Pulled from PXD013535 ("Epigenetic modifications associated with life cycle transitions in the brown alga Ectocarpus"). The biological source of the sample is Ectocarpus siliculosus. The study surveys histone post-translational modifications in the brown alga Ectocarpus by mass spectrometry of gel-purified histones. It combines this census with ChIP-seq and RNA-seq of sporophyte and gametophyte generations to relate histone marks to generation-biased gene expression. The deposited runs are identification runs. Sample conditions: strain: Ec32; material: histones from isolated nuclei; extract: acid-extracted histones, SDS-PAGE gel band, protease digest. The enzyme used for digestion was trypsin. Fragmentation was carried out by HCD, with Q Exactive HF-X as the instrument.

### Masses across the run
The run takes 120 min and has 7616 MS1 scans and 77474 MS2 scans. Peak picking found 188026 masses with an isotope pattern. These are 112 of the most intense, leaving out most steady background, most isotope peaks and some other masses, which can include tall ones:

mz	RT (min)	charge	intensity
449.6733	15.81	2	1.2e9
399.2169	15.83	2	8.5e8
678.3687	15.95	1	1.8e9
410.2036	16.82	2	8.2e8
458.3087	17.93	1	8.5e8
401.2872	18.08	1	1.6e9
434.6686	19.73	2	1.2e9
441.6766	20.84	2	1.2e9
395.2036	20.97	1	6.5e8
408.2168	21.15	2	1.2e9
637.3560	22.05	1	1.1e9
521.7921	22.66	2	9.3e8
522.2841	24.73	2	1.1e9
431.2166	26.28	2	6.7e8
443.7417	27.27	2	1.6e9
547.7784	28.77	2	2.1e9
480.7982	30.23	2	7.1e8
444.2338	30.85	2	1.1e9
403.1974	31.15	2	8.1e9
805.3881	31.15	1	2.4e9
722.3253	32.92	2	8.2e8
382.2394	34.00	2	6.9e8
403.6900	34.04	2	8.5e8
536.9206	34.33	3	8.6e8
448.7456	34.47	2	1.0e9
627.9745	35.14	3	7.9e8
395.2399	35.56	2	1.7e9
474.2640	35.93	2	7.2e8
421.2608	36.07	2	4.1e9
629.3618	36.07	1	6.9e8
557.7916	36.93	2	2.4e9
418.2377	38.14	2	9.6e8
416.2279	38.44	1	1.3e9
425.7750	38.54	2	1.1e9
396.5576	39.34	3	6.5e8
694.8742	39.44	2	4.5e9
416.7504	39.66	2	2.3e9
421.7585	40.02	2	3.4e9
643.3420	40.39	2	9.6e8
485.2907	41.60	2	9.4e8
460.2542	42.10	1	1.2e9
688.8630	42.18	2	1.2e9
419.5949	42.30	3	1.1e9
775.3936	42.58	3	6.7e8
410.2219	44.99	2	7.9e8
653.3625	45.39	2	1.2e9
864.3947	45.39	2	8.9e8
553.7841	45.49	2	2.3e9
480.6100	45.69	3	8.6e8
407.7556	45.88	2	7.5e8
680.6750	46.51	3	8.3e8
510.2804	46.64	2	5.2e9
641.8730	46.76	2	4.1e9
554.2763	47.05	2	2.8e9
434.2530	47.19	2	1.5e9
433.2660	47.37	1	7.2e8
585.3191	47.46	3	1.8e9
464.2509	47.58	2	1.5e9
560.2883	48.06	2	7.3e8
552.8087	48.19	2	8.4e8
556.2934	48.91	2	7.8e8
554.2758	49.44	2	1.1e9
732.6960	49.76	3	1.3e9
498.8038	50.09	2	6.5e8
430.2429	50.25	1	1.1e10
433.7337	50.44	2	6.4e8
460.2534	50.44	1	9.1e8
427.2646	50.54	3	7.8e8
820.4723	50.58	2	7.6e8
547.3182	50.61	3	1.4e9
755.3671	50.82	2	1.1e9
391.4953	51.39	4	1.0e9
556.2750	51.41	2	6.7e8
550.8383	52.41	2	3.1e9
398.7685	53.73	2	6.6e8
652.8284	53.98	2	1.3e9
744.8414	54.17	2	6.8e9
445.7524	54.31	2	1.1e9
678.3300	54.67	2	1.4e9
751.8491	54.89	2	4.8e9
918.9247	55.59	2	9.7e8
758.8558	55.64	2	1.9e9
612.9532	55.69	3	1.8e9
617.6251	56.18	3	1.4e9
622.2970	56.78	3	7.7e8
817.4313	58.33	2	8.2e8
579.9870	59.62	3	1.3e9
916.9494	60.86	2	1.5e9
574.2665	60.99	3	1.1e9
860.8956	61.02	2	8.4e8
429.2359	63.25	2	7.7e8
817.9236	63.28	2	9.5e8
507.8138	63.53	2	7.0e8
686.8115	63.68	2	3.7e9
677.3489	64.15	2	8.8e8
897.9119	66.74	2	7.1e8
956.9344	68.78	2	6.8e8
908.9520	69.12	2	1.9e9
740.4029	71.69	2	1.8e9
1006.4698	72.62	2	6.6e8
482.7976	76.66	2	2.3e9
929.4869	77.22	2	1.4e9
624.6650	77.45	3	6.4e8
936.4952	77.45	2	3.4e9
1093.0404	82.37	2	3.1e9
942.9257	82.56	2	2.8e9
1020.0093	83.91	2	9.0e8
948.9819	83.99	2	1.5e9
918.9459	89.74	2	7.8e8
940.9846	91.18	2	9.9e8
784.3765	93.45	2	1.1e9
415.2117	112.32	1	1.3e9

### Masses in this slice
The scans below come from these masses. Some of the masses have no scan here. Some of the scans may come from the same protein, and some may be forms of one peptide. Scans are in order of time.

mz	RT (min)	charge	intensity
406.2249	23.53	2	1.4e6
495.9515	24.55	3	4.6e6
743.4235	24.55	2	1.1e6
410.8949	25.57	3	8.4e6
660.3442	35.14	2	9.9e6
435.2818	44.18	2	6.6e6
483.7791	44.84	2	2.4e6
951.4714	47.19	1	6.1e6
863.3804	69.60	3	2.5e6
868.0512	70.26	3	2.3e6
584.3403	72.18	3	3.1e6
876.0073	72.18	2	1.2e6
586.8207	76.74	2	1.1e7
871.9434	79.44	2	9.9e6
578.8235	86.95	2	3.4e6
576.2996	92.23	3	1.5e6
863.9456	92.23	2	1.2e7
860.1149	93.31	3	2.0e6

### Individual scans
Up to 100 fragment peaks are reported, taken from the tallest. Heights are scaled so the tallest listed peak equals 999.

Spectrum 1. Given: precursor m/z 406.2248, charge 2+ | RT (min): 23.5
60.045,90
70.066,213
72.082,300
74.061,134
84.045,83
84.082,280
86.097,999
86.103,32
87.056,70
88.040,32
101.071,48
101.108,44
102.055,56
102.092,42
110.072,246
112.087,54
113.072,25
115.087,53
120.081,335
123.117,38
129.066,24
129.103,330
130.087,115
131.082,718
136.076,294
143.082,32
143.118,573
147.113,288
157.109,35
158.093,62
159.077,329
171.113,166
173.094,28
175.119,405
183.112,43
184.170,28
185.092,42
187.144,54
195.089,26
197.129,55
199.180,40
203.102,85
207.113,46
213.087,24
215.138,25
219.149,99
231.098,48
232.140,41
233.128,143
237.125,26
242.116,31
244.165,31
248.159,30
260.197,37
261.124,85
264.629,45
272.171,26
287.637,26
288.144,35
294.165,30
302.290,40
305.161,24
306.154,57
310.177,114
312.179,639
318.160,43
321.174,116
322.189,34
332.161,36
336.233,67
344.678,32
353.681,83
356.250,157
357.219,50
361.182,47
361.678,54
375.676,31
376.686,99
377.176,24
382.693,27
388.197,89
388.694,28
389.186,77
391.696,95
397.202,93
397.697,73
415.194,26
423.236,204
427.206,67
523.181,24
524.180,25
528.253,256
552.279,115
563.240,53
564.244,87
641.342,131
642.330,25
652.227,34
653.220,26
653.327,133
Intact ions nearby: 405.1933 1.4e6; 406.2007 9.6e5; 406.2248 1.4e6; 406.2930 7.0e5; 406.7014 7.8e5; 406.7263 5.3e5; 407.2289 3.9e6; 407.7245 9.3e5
Rank 1: GLITDHR (confidence 95%)
Ions assigned:
mz,ion
74.061,immonium T
86.097,immonium L/I
88.040,immonium D
110.072,immonium H
112.087,immonium R-NH3
143.118,a2
157.109,y1-H2O
158.093,y1-NH3
171.113,b2
175.119,y1
264.629,y4(2+)
294.165,y2-H2O
312.179,y2
321.174,y5(2+)
427.206,y3
528.253,y4
641.342,y5

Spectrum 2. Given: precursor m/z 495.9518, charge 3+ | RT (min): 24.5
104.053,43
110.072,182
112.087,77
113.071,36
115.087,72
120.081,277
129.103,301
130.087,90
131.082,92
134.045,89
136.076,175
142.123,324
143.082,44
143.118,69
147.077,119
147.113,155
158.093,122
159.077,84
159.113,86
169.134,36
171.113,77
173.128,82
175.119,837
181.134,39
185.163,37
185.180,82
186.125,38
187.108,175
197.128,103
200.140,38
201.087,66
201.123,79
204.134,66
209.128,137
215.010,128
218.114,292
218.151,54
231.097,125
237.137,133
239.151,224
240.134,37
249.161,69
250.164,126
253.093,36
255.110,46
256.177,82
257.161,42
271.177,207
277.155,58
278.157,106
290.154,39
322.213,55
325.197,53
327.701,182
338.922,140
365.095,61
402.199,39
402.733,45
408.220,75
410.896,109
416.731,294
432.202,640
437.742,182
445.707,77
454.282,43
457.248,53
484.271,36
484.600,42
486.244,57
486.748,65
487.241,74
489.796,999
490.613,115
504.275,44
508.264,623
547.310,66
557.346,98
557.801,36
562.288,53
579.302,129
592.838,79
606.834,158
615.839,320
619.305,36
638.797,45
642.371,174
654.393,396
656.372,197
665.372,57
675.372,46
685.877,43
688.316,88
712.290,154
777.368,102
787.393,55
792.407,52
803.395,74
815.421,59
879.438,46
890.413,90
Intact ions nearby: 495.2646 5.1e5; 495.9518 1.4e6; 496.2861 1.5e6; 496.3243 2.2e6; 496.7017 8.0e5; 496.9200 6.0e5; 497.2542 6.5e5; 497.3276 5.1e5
Rank 1: VRHDAPRPPSVVR (confidence 99%)
Ions assigned:
mz,ion
110.072,immonium H
112.087,immonium R-NH3
120.081,b2-NH3(2+)
158.093,y1-NH3
159.113,internal SV-CO
175.119,y1
187.108,internal SV
239.151,b2-NH3
253.093,internal HD
256.177,b2
257.161,y2-NH3
290.154,b5(2+)
325.197,internal APR
327.701,y6(2+)
408.220,b7-NH3(2+)
410.896,y11(3+)
416.731,b7(2+)
454.282,y8(2+)
489.796,y9(2+)
508.264,b4
547.310,y10(2+)
557.346,y5
579.302,b5
606.834,b11(2+)
615.839,y11(2+)
654.393,y6
656.372,b12(2+)
815.421,b7-NH3

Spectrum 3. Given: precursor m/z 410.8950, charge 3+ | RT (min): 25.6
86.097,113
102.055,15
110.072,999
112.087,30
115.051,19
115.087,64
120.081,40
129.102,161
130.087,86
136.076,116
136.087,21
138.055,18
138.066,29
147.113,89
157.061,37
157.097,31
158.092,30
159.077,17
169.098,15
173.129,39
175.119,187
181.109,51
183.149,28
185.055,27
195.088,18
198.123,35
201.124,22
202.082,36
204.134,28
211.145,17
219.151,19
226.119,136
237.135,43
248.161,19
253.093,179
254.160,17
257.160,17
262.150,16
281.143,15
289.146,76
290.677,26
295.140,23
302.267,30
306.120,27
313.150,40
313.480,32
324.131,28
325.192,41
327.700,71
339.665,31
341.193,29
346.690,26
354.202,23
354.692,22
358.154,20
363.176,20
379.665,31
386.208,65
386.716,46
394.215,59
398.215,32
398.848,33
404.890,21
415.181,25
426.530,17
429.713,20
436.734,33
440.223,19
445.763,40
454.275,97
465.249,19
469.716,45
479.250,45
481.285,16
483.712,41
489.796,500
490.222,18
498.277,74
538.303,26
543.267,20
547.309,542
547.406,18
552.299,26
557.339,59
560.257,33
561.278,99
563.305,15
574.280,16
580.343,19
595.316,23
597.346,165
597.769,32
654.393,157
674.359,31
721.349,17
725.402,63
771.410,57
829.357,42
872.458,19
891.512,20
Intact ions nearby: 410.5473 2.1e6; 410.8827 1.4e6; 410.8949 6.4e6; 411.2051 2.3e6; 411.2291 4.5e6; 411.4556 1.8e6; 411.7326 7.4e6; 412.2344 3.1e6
Relative to scan 2, the neutral mass is about 255.17 Da lighter. Recurring here: scan 2's y1, y5, y6, y6(2+), y8(2+), y9(2+) and y10(2+). Moved by the same mass, divided by the ion's charge: that scan's b4 to 253.093 (b2 here), b5 to 324.131 (b3 here), b7(2+) to 289.146 (b5(2+) here), b11(2+) to 479.250 (b9(2+) here).
Rank 1: HDAPRPPSVVR (confidence 99%)
Ions assigned:
mz,ion
110.072,immonium H
112.087,immonium R-NH3
158.092,y1-NH3
169.098,internal AP
175.119,y1
253.093,b2
254.160,internal PR
257.160,y2-NH3
289.146,b5(2+)
306.120,b3-H2O
324.131,b3
327.700,y6(2+)
404.890,p-H2O(3+)
429.713,b8(2+)
440.223,internal DAPR
445.763,y8-NH3(2+)
454.275,y8(2+)
479.250,b9(2+)
481.285,y9-NH3(2+)
489.796,y9(2+)
538.303,y10-H2O(2+)
547.309,y10(2+)
557.339,y5
560.257,b5-NH3
654.393,y6

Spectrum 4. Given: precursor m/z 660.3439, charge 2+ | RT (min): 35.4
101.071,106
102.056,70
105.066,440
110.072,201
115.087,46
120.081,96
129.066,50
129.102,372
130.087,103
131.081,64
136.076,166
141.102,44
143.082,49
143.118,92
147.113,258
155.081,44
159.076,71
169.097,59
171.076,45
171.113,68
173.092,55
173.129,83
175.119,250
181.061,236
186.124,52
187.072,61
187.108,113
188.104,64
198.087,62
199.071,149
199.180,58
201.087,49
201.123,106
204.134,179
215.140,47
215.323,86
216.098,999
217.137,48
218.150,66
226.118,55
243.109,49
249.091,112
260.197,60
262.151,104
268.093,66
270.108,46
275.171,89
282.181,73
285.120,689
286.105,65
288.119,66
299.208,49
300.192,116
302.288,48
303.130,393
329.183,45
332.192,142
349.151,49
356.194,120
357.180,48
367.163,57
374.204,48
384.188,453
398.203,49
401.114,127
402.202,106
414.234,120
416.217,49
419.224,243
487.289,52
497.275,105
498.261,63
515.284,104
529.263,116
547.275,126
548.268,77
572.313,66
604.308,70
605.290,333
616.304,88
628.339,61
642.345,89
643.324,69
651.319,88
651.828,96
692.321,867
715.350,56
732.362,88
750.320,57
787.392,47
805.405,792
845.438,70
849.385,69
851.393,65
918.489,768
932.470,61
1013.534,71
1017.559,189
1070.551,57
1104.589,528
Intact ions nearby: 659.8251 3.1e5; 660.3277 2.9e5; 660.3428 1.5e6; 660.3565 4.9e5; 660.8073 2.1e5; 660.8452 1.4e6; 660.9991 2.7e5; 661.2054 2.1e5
Rank 1: SQSVLISGESGAGK (confidence 99%)
Ions assigned:
mz,ion
101.071,immonium Q
102.056,immonium E
129.066,internal GA
129.102,y1-H2O
130.087,y1-NH3
147.113,y1
159.076,internal GE-CO
173.129,internal IS-CO
186.124,y2-H2O
187.072,internal GE
187.108,y2-NH3
188.104,a2
198.087,b2-H2O
199.071,b2-NH3
201.123,internal IS
204.134,y2
216.098,b2
275.171,y3
282.181,internal SVL-H2O
285.120,b3-H2O
286.105,b3-NH3
300.192,internal SVL
303.130,b3
332.192,y4
374.204,a4
384.188,b4-H2O
402.202,b4
419.224,y5
487.289,a5
497.275,b5-H2O
498.261,b5-NH3
515.284,b5
548.268,y6
605.290,y7
651.828,p-NH3(2+)
692.321,y8
787.392,y9-H2O
805.405,y9
918.489,y10
1017.559,y11
1104.589,y12

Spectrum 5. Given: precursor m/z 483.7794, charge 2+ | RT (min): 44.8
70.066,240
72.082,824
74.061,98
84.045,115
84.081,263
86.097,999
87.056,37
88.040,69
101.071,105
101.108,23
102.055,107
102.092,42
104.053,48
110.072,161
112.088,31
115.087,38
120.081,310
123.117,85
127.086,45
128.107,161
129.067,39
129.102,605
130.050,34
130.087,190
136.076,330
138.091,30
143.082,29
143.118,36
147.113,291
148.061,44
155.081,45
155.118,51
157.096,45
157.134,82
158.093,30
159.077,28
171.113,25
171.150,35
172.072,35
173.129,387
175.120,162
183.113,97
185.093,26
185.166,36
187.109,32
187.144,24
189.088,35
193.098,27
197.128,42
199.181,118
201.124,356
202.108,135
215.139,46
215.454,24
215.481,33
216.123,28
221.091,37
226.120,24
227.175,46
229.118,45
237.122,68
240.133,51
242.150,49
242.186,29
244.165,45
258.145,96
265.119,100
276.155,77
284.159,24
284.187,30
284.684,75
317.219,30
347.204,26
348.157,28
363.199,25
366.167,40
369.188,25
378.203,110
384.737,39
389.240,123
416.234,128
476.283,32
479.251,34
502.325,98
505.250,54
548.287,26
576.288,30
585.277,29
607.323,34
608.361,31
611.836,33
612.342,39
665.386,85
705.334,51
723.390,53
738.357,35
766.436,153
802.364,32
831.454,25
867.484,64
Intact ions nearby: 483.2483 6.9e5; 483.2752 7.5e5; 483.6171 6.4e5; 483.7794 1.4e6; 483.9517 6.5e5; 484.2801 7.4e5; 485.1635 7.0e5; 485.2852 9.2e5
Rank 1: VTTYLLEK (confidence 99%)
Ions assigned:
mz,ion
72.082,immonium V
74.061,immonium T
84.045,immonium E-H2O
84.081,immonium K-NH3
86.097,immonium L/I
101.108,immonium K
102.055,immonium E
129.102,y1-H2O
130.087,y1-NH3
136.076,immonium Y
147.113,y1
173.129,a2
183.113,b2-H2O
199.181,internal LL-CO
201.124,b2
227.175,internal LL
237.122,internal TY-CO
258.145,y2-H2O
265.119,internal TY
276.155,y2
284.159,b3-H2O
348.157,internal TTY-H2O
366.167,internal TTY
378.203,internal TYL
389.240,y3
479.251,internal TTYL
502.325,y4
665.386,y5
766.436,y6
867.484,y7

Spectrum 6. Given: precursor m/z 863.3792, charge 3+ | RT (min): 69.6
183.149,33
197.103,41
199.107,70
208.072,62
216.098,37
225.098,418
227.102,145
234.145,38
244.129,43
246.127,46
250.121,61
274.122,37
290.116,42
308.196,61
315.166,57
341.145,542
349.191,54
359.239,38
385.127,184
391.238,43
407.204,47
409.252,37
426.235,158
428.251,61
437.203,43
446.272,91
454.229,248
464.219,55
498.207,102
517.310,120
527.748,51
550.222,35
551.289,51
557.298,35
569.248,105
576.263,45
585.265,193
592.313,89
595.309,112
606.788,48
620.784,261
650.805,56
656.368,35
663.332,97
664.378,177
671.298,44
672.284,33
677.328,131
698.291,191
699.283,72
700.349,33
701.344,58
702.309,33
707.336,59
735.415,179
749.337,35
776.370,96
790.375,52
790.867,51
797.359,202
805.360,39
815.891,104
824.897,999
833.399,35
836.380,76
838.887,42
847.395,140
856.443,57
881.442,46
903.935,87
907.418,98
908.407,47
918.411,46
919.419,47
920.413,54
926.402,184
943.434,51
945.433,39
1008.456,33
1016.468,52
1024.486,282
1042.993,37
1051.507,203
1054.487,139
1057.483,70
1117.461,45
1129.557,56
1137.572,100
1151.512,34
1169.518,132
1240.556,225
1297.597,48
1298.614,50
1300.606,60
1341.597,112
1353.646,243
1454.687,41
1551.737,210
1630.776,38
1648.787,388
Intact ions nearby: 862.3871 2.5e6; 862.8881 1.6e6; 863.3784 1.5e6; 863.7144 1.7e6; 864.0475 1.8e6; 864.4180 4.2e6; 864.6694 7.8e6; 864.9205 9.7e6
Rank 1: TM[+15.9949]PHSEYPSASSC[+57.0215]LC[+57.0215]EAFASALR (confidence 90%)
Ions assigned:
mz,ion
359.239,y3
446.272,y4
517.310,y5
664.378,y6
699.283,b6
735.415,y7
945.433,y17(2+)
1024.486,y9
1117.461,b10
1137.572,y10
1297.597,y11

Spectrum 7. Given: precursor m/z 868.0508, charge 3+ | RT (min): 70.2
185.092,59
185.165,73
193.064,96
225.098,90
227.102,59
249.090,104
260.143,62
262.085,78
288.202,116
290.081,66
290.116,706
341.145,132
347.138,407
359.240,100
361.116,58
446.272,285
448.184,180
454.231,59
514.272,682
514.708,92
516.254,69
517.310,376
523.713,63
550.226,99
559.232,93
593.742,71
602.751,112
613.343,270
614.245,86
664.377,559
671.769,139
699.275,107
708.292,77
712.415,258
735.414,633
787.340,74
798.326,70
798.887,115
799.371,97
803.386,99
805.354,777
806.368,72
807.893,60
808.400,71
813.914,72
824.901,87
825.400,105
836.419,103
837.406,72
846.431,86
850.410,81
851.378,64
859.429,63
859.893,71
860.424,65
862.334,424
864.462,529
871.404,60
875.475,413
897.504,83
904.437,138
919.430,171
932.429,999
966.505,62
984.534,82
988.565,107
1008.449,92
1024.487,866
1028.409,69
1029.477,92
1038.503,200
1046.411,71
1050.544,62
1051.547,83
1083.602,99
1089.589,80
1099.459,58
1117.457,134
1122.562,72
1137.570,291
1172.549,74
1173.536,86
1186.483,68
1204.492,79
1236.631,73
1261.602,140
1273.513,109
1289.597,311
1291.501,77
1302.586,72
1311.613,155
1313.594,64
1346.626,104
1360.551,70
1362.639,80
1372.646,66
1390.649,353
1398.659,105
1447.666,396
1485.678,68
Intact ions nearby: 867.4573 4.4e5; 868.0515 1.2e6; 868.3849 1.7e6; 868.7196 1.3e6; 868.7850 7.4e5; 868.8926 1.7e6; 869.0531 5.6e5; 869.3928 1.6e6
Relative to scan 6, the neutral mass is about 14.01 Da heavier. Shared peaks include scan 6's b10, y3, y4, y5, y6, y7, y9 and y10. Moved by the same mass: scan 6's y11 to 1311.613.
Rank 1: TM[+15.9949]PHSEYPSASSC[+71.0371]LC[+57.0215]EAFASALR (confidence 85%)
Ions assigned:
mz,ion
185.092,b2-CH4SO
249.090,b2
288.202,y2
359.240,y3
361.116,internal C[+57.0215]EA
446.272,y4
514.708,b9-H2O(2+)
517.310,y5
523.713,b9(2+)
550.226,b10-H2O(2+)
559.232,b10(2+)
593.742,b11-H2O(2+)
602.751,b11(2+)
664.377,y6
699.275,b6
735.414,y7
862.334,b7
864.462,y8
1008.449,y18-NH3(2+)
1024.487,y9
1028.409,b9-H2O
1099.459,b10-H2O
1117.457,b10
1137.570,y10
1186.483,b11-H2O
1204.492,b11
1273.513,b12-H2O
1311.613,y11
1398.659,y12
1485.678,y13

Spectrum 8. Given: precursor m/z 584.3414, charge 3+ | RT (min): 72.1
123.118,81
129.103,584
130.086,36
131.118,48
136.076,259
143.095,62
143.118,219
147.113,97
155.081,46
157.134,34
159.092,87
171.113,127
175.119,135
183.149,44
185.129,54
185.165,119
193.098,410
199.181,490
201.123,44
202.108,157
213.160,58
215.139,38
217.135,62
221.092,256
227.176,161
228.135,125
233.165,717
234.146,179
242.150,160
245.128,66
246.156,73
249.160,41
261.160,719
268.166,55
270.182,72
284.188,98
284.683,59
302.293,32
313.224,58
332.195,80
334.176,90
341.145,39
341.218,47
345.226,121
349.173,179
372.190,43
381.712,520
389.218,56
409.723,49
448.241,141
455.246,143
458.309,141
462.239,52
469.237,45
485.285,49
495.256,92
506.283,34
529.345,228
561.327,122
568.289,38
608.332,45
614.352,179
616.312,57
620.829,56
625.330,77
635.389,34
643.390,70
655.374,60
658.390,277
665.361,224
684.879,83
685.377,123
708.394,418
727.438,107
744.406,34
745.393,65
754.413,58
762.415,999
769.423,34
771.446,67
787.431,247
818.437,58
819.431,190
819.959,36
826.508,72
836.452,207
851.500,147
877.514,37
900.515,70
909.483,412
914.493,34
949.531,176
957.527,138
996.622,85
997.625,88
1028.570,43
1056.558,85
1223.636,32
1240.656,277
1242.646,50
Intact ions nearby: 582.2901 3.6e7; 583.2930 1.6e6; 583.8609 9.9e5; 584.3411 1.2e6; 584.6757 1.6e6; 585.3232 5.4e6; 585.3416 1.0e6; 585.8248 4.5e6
Rank 1: LLGVKPDQLEEALVAR (confidence 99%)
Ions assigned:
mz,ion
175.119,y1
199.181,a2
227.176,b2
246.156,y2
345.226,y3
458.309,y4
506.283,y9-NH3(2+)
529.345,y5
620.829,y11(2+)
658.390,y6
684.879,y12(2+)
685.377,y12(2+) isotope
754.413,y14-NH3(2+)
769.423,y7-H2O
787.431,y7
851.500,b8
900.515,y8
1028.570,y9
1223.636,y11-NH3
1240.656,y11
Probable co-eluting peptide: GYLQFLVDSK [z=2] - y1 147.113, b2 221.092, y2 234.146, b3 334.176, y3 349.173, y4 448.241, y5 561.327, y6 708.394, y7 836.452, y8 949.531

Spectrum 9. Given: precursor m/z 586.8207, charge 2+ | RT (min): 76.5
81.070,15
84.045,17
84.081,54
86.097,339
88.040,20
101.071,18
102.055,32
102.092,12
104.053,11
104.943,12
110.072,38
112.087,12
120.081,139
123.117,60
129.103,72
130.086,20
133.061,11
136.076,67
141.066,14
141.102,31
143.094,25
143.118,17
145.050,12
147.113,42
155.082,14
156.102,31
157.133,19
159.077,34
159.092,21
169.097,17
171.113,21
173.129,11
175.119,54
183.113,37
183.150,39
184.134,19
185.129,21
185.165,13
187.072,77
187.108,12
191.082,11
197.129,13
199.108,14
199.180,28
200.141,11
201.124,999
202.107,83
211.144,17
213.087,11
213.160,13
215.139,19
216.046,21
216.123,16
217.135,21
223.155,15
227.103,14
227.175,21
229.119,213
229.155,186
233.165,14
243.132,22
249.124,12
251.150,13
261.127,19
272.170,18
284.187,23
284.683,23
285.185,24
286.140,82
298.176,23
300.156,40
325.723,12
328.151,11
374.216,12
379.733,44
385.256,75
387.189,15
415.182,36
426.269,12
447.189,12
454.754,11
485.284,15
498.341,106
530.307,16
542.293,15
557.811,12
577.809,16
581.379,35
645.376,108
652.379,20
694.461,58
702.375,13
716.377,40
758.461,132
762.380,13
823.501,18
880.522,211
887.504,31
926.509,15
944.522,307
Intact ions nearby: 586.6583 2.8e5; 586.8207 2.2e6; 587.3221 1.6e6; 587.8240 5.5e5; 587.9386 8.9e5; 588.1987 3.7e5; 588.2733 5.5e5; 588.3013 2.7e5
Rank 1: DIGELM[+15.9949]LRPL (confidence 99%)
Ions assigned:
mz,ion
84.045,immonium E-H2O
86.097,immonium L/I
88.040,a1
102.055,immonium E
104.053,immonium M
112.087,immonium R-NH3
143.118,internal IG-CO
159.077,internal GE-CO
171.113,internal IG
187.072,internal GE
201.124,a2
211.144,y2-H2O
229.119,b2
229.155,y2
261.127,internal LM[+15.9949]
286.140,b3
300.156,internal IGE
379.733,y6(2+)
385.256,y3
387.189,a4
415.182,b4
447.189,internal GELM[+15.9949]
498.341,y4
581.379,y5-CH4SO
645.376,y5
694.461,y6-CH4SO
758.461,y6
823.501,y7-CH4SO
880.522,y8-CH4SO
887.504,y7
926.509,y8-H2O
944.522,y8

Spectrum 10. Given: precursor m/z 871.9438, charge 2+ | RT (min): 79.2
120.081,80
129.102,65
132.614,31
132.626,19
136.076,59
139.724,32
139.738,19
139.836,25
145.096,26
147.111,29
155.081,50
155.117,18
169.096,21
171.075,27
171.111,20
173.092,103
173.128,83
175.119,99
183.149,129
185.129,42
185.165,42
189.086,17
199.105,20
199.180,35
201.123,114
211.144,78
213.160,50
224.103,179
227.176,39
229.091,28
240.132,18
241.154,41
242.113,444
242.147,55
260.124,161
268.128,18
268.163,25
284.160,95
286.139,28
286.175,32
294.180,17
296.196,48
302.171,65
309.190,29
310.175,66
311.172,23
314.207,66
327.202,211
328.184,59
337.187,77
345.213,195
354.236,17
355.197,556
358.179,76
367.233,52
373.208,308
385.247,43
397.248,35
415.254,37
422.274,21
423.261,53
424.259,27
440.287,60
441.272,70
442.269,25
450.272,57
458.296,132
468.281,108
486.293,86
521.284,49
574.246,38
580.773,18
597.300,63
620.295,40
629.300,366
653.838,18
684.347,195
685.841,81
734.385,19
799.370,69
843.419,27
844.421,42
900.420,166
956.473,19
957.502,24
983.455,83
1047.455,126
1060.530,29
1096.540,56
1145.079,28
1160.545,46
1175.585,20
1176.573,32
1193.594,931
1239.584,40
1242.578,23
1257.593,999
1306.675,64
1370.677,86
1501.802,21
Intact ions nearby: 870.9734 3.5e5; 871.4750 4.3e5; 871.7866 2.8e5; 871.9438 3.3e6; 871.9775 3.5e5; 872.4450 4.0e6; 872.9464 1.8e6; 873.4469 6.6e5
Rank 1: ATSLLPLM[+15.9949]TDYFAQR (confidence 99%)
Ions assigned:
mz,ion
120.081,immonium F
136.076,immonium Y
145.096,a2
155.081,b2-H2O
171.075,internal TS-H2O
173.092,b2
173.128,internal SL-CO
175.119,y1
183.149,internal LP-CO
189.086,internal TS
199.180,internal LL-CO
201.123,internal SL
211.144,internal LP
227.176,internal LL
242.113,b3-H2O
260.124,b3
284.160,internal TSL-H2O
296.196,internal SLL-H2O
302.171,internal TSL
314.207,internal SLL
345.213,a4
355.197,b4-H2O
358.179,internal PLM[+15.9949]
373.208,b4
415.254,internal TSLL
458.296,a5
468.281,b5-H2O
486.293,b5
521.284,y4
580.773,y9(2+)
597.300,y10-CH4SO(2+)
620.295,y10-H2O(2+)
629.300,y10(2+)
653.838,y11-CH4SO(2+)
684.347,y5
685.841,y11(2+)
799.370,y6
900.420,y7
983.455,y8-CH4SO
1047.455,y8
1096.540,y9-CH4SO
1160.545,y9
1193.594,y10-CH4SO
1239.584,y10-H2O
1257.593,y10
1306.675,y11-CH4SO
1370.677,y11

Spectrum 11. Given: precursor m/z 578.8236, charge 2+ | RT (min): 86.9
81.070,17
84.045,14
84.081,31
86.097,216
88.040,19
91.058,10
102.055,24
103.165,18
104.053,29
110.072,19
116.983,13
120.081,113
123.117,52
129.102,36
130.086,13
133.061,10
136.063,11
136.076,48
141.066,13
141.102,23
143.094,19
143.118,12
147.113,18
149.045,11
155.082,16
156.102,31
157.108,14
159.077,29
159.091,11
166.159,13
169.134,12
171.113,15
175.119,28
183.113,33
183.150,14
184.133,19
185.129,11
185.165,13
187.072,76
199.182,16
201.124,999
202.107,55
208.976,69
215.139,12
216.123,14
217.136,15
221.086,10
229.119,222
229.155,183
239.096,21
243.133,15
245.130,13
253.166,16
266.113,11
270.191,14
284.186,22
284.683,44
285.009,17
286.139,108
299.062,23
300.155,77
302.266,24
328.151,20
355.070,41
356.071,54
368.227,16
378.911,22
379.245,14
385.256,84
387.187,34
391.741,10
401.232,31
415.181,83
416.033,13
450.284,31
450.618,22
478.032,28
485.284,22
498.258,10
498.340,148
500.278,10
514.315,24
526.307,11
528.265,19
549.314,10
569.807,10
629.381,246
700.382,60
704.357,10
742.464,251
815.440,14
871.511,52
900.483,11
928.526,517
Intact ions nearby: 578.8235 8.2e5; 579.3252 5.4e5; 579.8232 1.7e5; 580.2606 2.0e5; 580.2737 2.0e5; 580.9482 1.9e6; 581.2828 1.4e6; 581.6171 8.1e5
Relative to scan 9, this peptide measures about 15.99 Da lighter. Shared peaks include scan 9's b2, b3, b4, y2, y3 and y4. Moved by the same mass: that scan's y5 to 629.381, y6 to 742.464, y7 to 871.511, y8 to 928.526.
Rank 1: DIGELMLRPL (confidence 99%)
Ions assigned:
mz,ion
84.045,immonium E-H2O
86.097,immonium L/I
88.040,a1
102.055,immonium E
104.053,immonium M
143.118,internal IG-CO
159.077,internal GE-CO
171.113,internal IG
187.072,internal GE
201.124,a2
215.139,internal EL-CO
217.136,internal LM-CO
229.119,b2
229.155,y2
243.133,internal EL
245.130,internal LM
270.191,internal LR
286.139,b3
300.155,internal IGE
368.227,y3-NH3
385.256,y3
387.187,a4
401.232,internal MLR
415.181,b4
498.340,y4
514.315,internal LMLR
528.265,b5
629.381,y5
742.464,y6
871.511,y7
928.526,y8

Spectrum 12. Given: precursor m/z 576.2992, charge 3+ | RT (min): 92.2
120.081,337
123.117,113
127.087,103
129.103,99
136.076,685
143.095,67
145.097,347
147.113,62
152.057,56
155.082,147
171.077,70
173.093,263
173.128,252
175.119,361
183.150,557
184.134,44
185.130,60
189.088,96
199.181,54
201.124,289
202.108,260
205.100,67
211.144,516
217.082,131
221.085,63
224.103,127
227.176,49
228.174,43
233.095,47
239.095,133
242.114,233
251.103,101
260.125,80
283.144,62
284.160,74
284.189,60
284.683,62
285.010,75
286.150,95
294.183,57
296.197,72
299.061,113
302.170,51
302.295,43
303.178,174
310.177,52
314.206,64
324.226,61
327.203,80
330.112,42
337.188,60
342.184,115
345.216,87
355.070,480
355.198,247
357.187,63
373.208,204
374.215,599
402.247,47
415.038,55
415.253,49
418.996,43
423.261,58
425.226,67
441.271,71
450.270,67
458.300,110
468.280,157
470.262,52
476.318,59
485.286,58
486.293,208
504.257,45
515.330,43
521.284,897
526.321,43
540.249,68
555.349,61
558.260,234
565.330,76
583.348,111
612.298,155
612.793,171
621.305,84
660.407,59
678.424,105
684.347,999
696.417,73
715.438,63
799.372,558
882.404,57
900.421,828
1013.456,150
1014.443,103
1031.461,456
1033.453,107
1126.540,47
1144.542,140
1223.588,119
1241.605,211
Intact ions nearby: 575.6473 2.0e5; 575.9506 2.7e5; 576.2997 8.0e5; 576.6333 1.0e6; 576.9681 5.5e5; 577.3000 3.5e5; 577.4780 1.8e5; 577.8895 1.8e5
Compared with scan 10, this peptide measures about 16.00 Da lighter. Shared peaks include that scan's b3, b4, b5, y1, y4, y5, y6 and y7. Moved by the same mass, divided by the ion's charge: scan 10's y8 to 1031.461, y9 to 1144.542, y10 to 1241.605, y10(2+) to 621.305.
Rank 1: ATSLLPLMTDYFAQR (confidence 99%)
Ions assigned:
mz,ion
120.081,immonium F
136.076,immonium Y
145.097,a2
155.082,b2-H2O
171.077,internal TS-H2O
173.093,b2
173.128,internal SL-CO
175.119,y1
183.150,internal LP-CO
189.088,internal TS
199.181,internal LL-CO
201.124,internal SL
205.100,internal MT-CO
211.144,internal LP
217.082,internal TD
227.176,internal LL
233.095,internal MT
242.114,b3-H2O
260.125,b3
284.160,internal TSL-H2O
286.150,y2-NH3
296.197,internal SLL-H2O
302.170,internal TSL
303.178,y2
314.206,internal SLL
324.226,internal LLP
342.184,internal PLM
345.216,a4
355.198,b4-H2O
357.187,y3-NH3
373.208,b4
374.215,y3
415.253,internal TSLL
458.300,a5
468.280,b5-H2O
486.293,b5
504.257,y4-NH3
521.284,y4
555.349,a6
558.260,internal PLMTD
565.330,b6-H2O
583.348,b6
612.298,y10-H2O(2+)
612.793,y10-NH3(2+)
621.305,y10(2+)
678.424,b7-H2O
684.347,y5
799.372,y6
882.404,y7-H2O
900.421,y7
1013.456,y8-H2O
1014.443,y8-NH3
1031.461,y8
1126.540,y9-H2O
1144.542,y9
1223.588,y10-H2O
1241.605,y10

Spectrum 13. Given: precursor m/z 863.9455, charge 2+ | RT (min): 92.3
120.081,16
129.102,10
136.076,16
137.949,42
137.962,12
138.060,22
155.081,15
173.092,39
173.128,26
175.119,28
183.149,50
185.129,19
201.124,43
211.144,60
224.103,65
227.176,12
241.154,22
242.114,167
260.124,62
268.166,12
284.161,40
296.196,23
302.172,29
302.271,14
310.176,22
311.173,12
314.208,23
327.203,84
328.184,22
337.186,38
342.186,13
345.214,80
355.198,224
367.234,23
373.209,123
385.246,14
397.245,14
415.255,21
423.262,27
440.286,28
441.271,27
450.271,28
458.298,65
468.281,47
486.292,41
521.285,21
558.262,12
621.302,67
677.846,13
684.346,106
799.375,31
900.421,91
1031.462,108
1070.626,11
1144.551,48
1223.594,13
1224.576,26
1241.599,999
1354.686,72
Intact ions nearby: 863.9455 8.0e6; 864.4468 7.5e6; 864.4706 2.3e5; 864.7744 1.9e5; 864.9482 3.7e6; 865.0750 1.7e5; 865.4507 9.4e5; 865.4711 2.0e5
The same neutral mass as scan 12, at another charge and at about the same time. Recurring here: that scan's y4, y5, y6, y7, y8, y9, y10 and y10(2+).
Rank 1: ATSLLPLMTDYFAQR (confidence 99%)
Ions assigned:
mz,ion
120.081,immonium F
136.076,immonium Y
155.081,b2-H2O
173.092,b2
173.128,internal SL-CO
175.119,y1
183.149,internal LP-CO
201.124,internal SL
211.144,internal LP
227.176,internal LL
242.114,b3-H2O
260.124,b3
284.161,internal TSL-H2O
296.196,internal SLL-H2O
302.172,internal TSL
314.208,internal SLL
342.186,internal PLM
345.214,a4
355.198,b4-H2O
373.209,b4
415.255,internal TSLL
458.298,a5
468.281,b5-H2O
486.292,b5
521.285,y4
558.262,internal PLMTD
621.302,y10(2+)
677.846,y11(2+)
684.346,y5
799.375,y6
900.421,y7
1031.462,y8
1144.551,y9
1223.594,y10-H2O
1224.576,y10-NH3
1241.599,y10
1354.686,y11

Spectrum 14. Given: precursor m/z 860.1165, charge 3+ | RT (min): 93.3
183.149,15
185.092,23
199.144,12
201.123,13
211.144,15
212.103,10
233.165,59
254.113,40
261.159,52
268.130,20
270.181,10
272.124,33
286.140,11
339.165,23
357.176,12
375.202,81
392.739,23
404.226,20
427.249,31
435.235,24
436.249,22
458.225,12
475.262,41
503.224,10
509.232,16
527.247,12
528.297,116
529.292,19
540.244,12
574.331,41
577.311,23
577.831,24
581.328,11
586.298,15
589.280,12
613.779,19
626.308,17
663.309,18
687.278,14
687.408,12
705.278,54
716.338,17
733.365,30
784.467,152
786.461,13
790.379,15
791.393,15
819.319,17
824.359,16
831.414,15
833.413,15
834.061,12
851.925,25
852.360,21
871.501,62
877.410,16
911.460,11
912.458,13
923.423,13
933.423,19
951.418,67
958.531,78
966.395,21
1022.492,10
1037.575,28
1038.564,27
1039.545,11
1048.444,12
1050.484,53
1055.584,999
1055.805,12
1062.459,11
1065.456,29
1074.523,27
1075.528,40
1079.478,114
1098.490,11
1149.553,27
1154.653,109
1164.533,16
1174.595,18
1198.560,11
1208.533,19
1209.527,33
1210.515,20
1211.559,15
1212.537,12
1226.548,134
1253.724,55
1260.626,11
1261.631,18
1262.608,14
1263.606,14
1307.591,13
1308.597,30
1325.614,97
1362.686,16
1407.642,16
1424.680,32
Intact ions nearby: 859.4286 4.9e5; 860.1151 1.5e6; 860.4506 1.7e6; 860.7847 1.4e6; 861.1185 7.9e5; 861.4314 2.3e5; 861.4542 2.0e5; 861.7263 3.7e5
Rank 1: FINPGGFGSSDFVVVPSSPLVAASAR (confidence 99%)
Ions assigned:
mz,ion
183.149,internal PL-CO
185.092,internal PS
199.144,internal VV
211.144,internal PL
212.103,internal NP
233.165,a2
254.113,internal PSS-H2O
261.159,b2
272.124,internal PSS
375.202,b3
392.739,y8(2+)
404.226,y4
427.249,y9-H2O(2+)
436.249,y9(2+)
475.262,y5
503.224,internal PGGFGS
528.297,y11(2+)
574.331,y6
577.831,y12(2+)
581.328,internal PSSPLV
586.298,b6
687.408,y7
716.338,b7-NH3
733.365,b7
784.467,y8
790.379,b8
871.501,y9
877.410,b9
958.531,y10
1037.575,y11-H2O
1038.564,y11-NH3
1055.584,y11
1062.459,b11-NH3
1079.478,b11
1154.653,y12
1198.560,a12
1208.533,b12-H2O
1209.527,b12-NH3
1226.548,b12
1253.724,y13
1307.591,b13-H2O
1308.597,b13-NH3
1325.614,b13
1407.642,b14-NH3
1424.680,b14

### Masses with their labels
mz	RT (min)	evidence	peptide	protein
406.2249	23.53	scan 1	GLITDHR	Myosin motor domain-containing protein (D8LN04)
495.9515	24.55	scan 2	VRHDAPRPPSVVR	N/a (D7G662)
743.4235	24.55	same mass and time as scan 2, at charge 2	VRHDAPRPPSVVR	N/a (D7G662)
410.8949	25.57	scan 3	HDAPRPPSVVR	N/a (D7G662)
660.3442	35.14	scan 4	SQSVLISGESGAGK	Myosin motor domain-containing protein (D8LN04)
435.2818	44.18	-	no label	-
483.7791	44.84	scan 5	VTTYLLEK	Myosin motor domain-containing protein (D8LN04)
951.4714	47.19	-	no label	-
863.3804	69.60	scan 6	TM[+15.9949]PHSEYPSASSC[+57.0215]LC[+57.0215]EAFASALR	N/a (D7G662)
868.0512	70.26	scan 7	TM[+15.9949]PHSEYPSASSC[+71.0371]LC[+57.0215]EAFASALR	N/a (D7G662)
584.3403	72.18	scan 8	LLGVKPDQLEEALVAR	Myosin motor domain-containing protein (D8LN04)
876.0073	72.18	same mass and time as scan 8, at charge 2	LLGVKPDQLEEALVAR	Myosin motor domain-containing protein (D8LN04)
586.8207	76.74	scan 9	DIGELM[+15.9949]LRPL	N/a (D7G662)
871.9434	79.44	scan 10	ATSLLPLM[+15.9949]TDYFAQR	N/a (D7G662)
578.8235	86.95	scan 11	DIGELMLRPL	N/a (D7G662)
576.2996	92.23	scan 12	ATSLLPLMTDYFAQR	N/a (D7G662)
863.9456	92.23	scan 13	ATSLLPLMTDYFAQR	N/a (D7G662)
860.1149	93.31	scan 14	FINPGGFGSSDFVVVPSSPLVAASAR	Myosin motor domain-containing protein (D8LN04)

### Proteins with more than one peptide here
- Scans 1, 4, 5, 8 and 14: 5 peptides of Myosin motor domain-containing protein (Esi_0421_0020, D8LN04). These scans cover residues 145-165, 254-261 and 384-425 of its 637 residues.
- Scans 2, 3, 6, 7, 9, 10, 11, 12 and 13: 5 peptides of N/a (Esi_0071_0117, D7G662). These scans cover residues 258-272, 304-316, 348-370 and 454-463 of its 463 residues.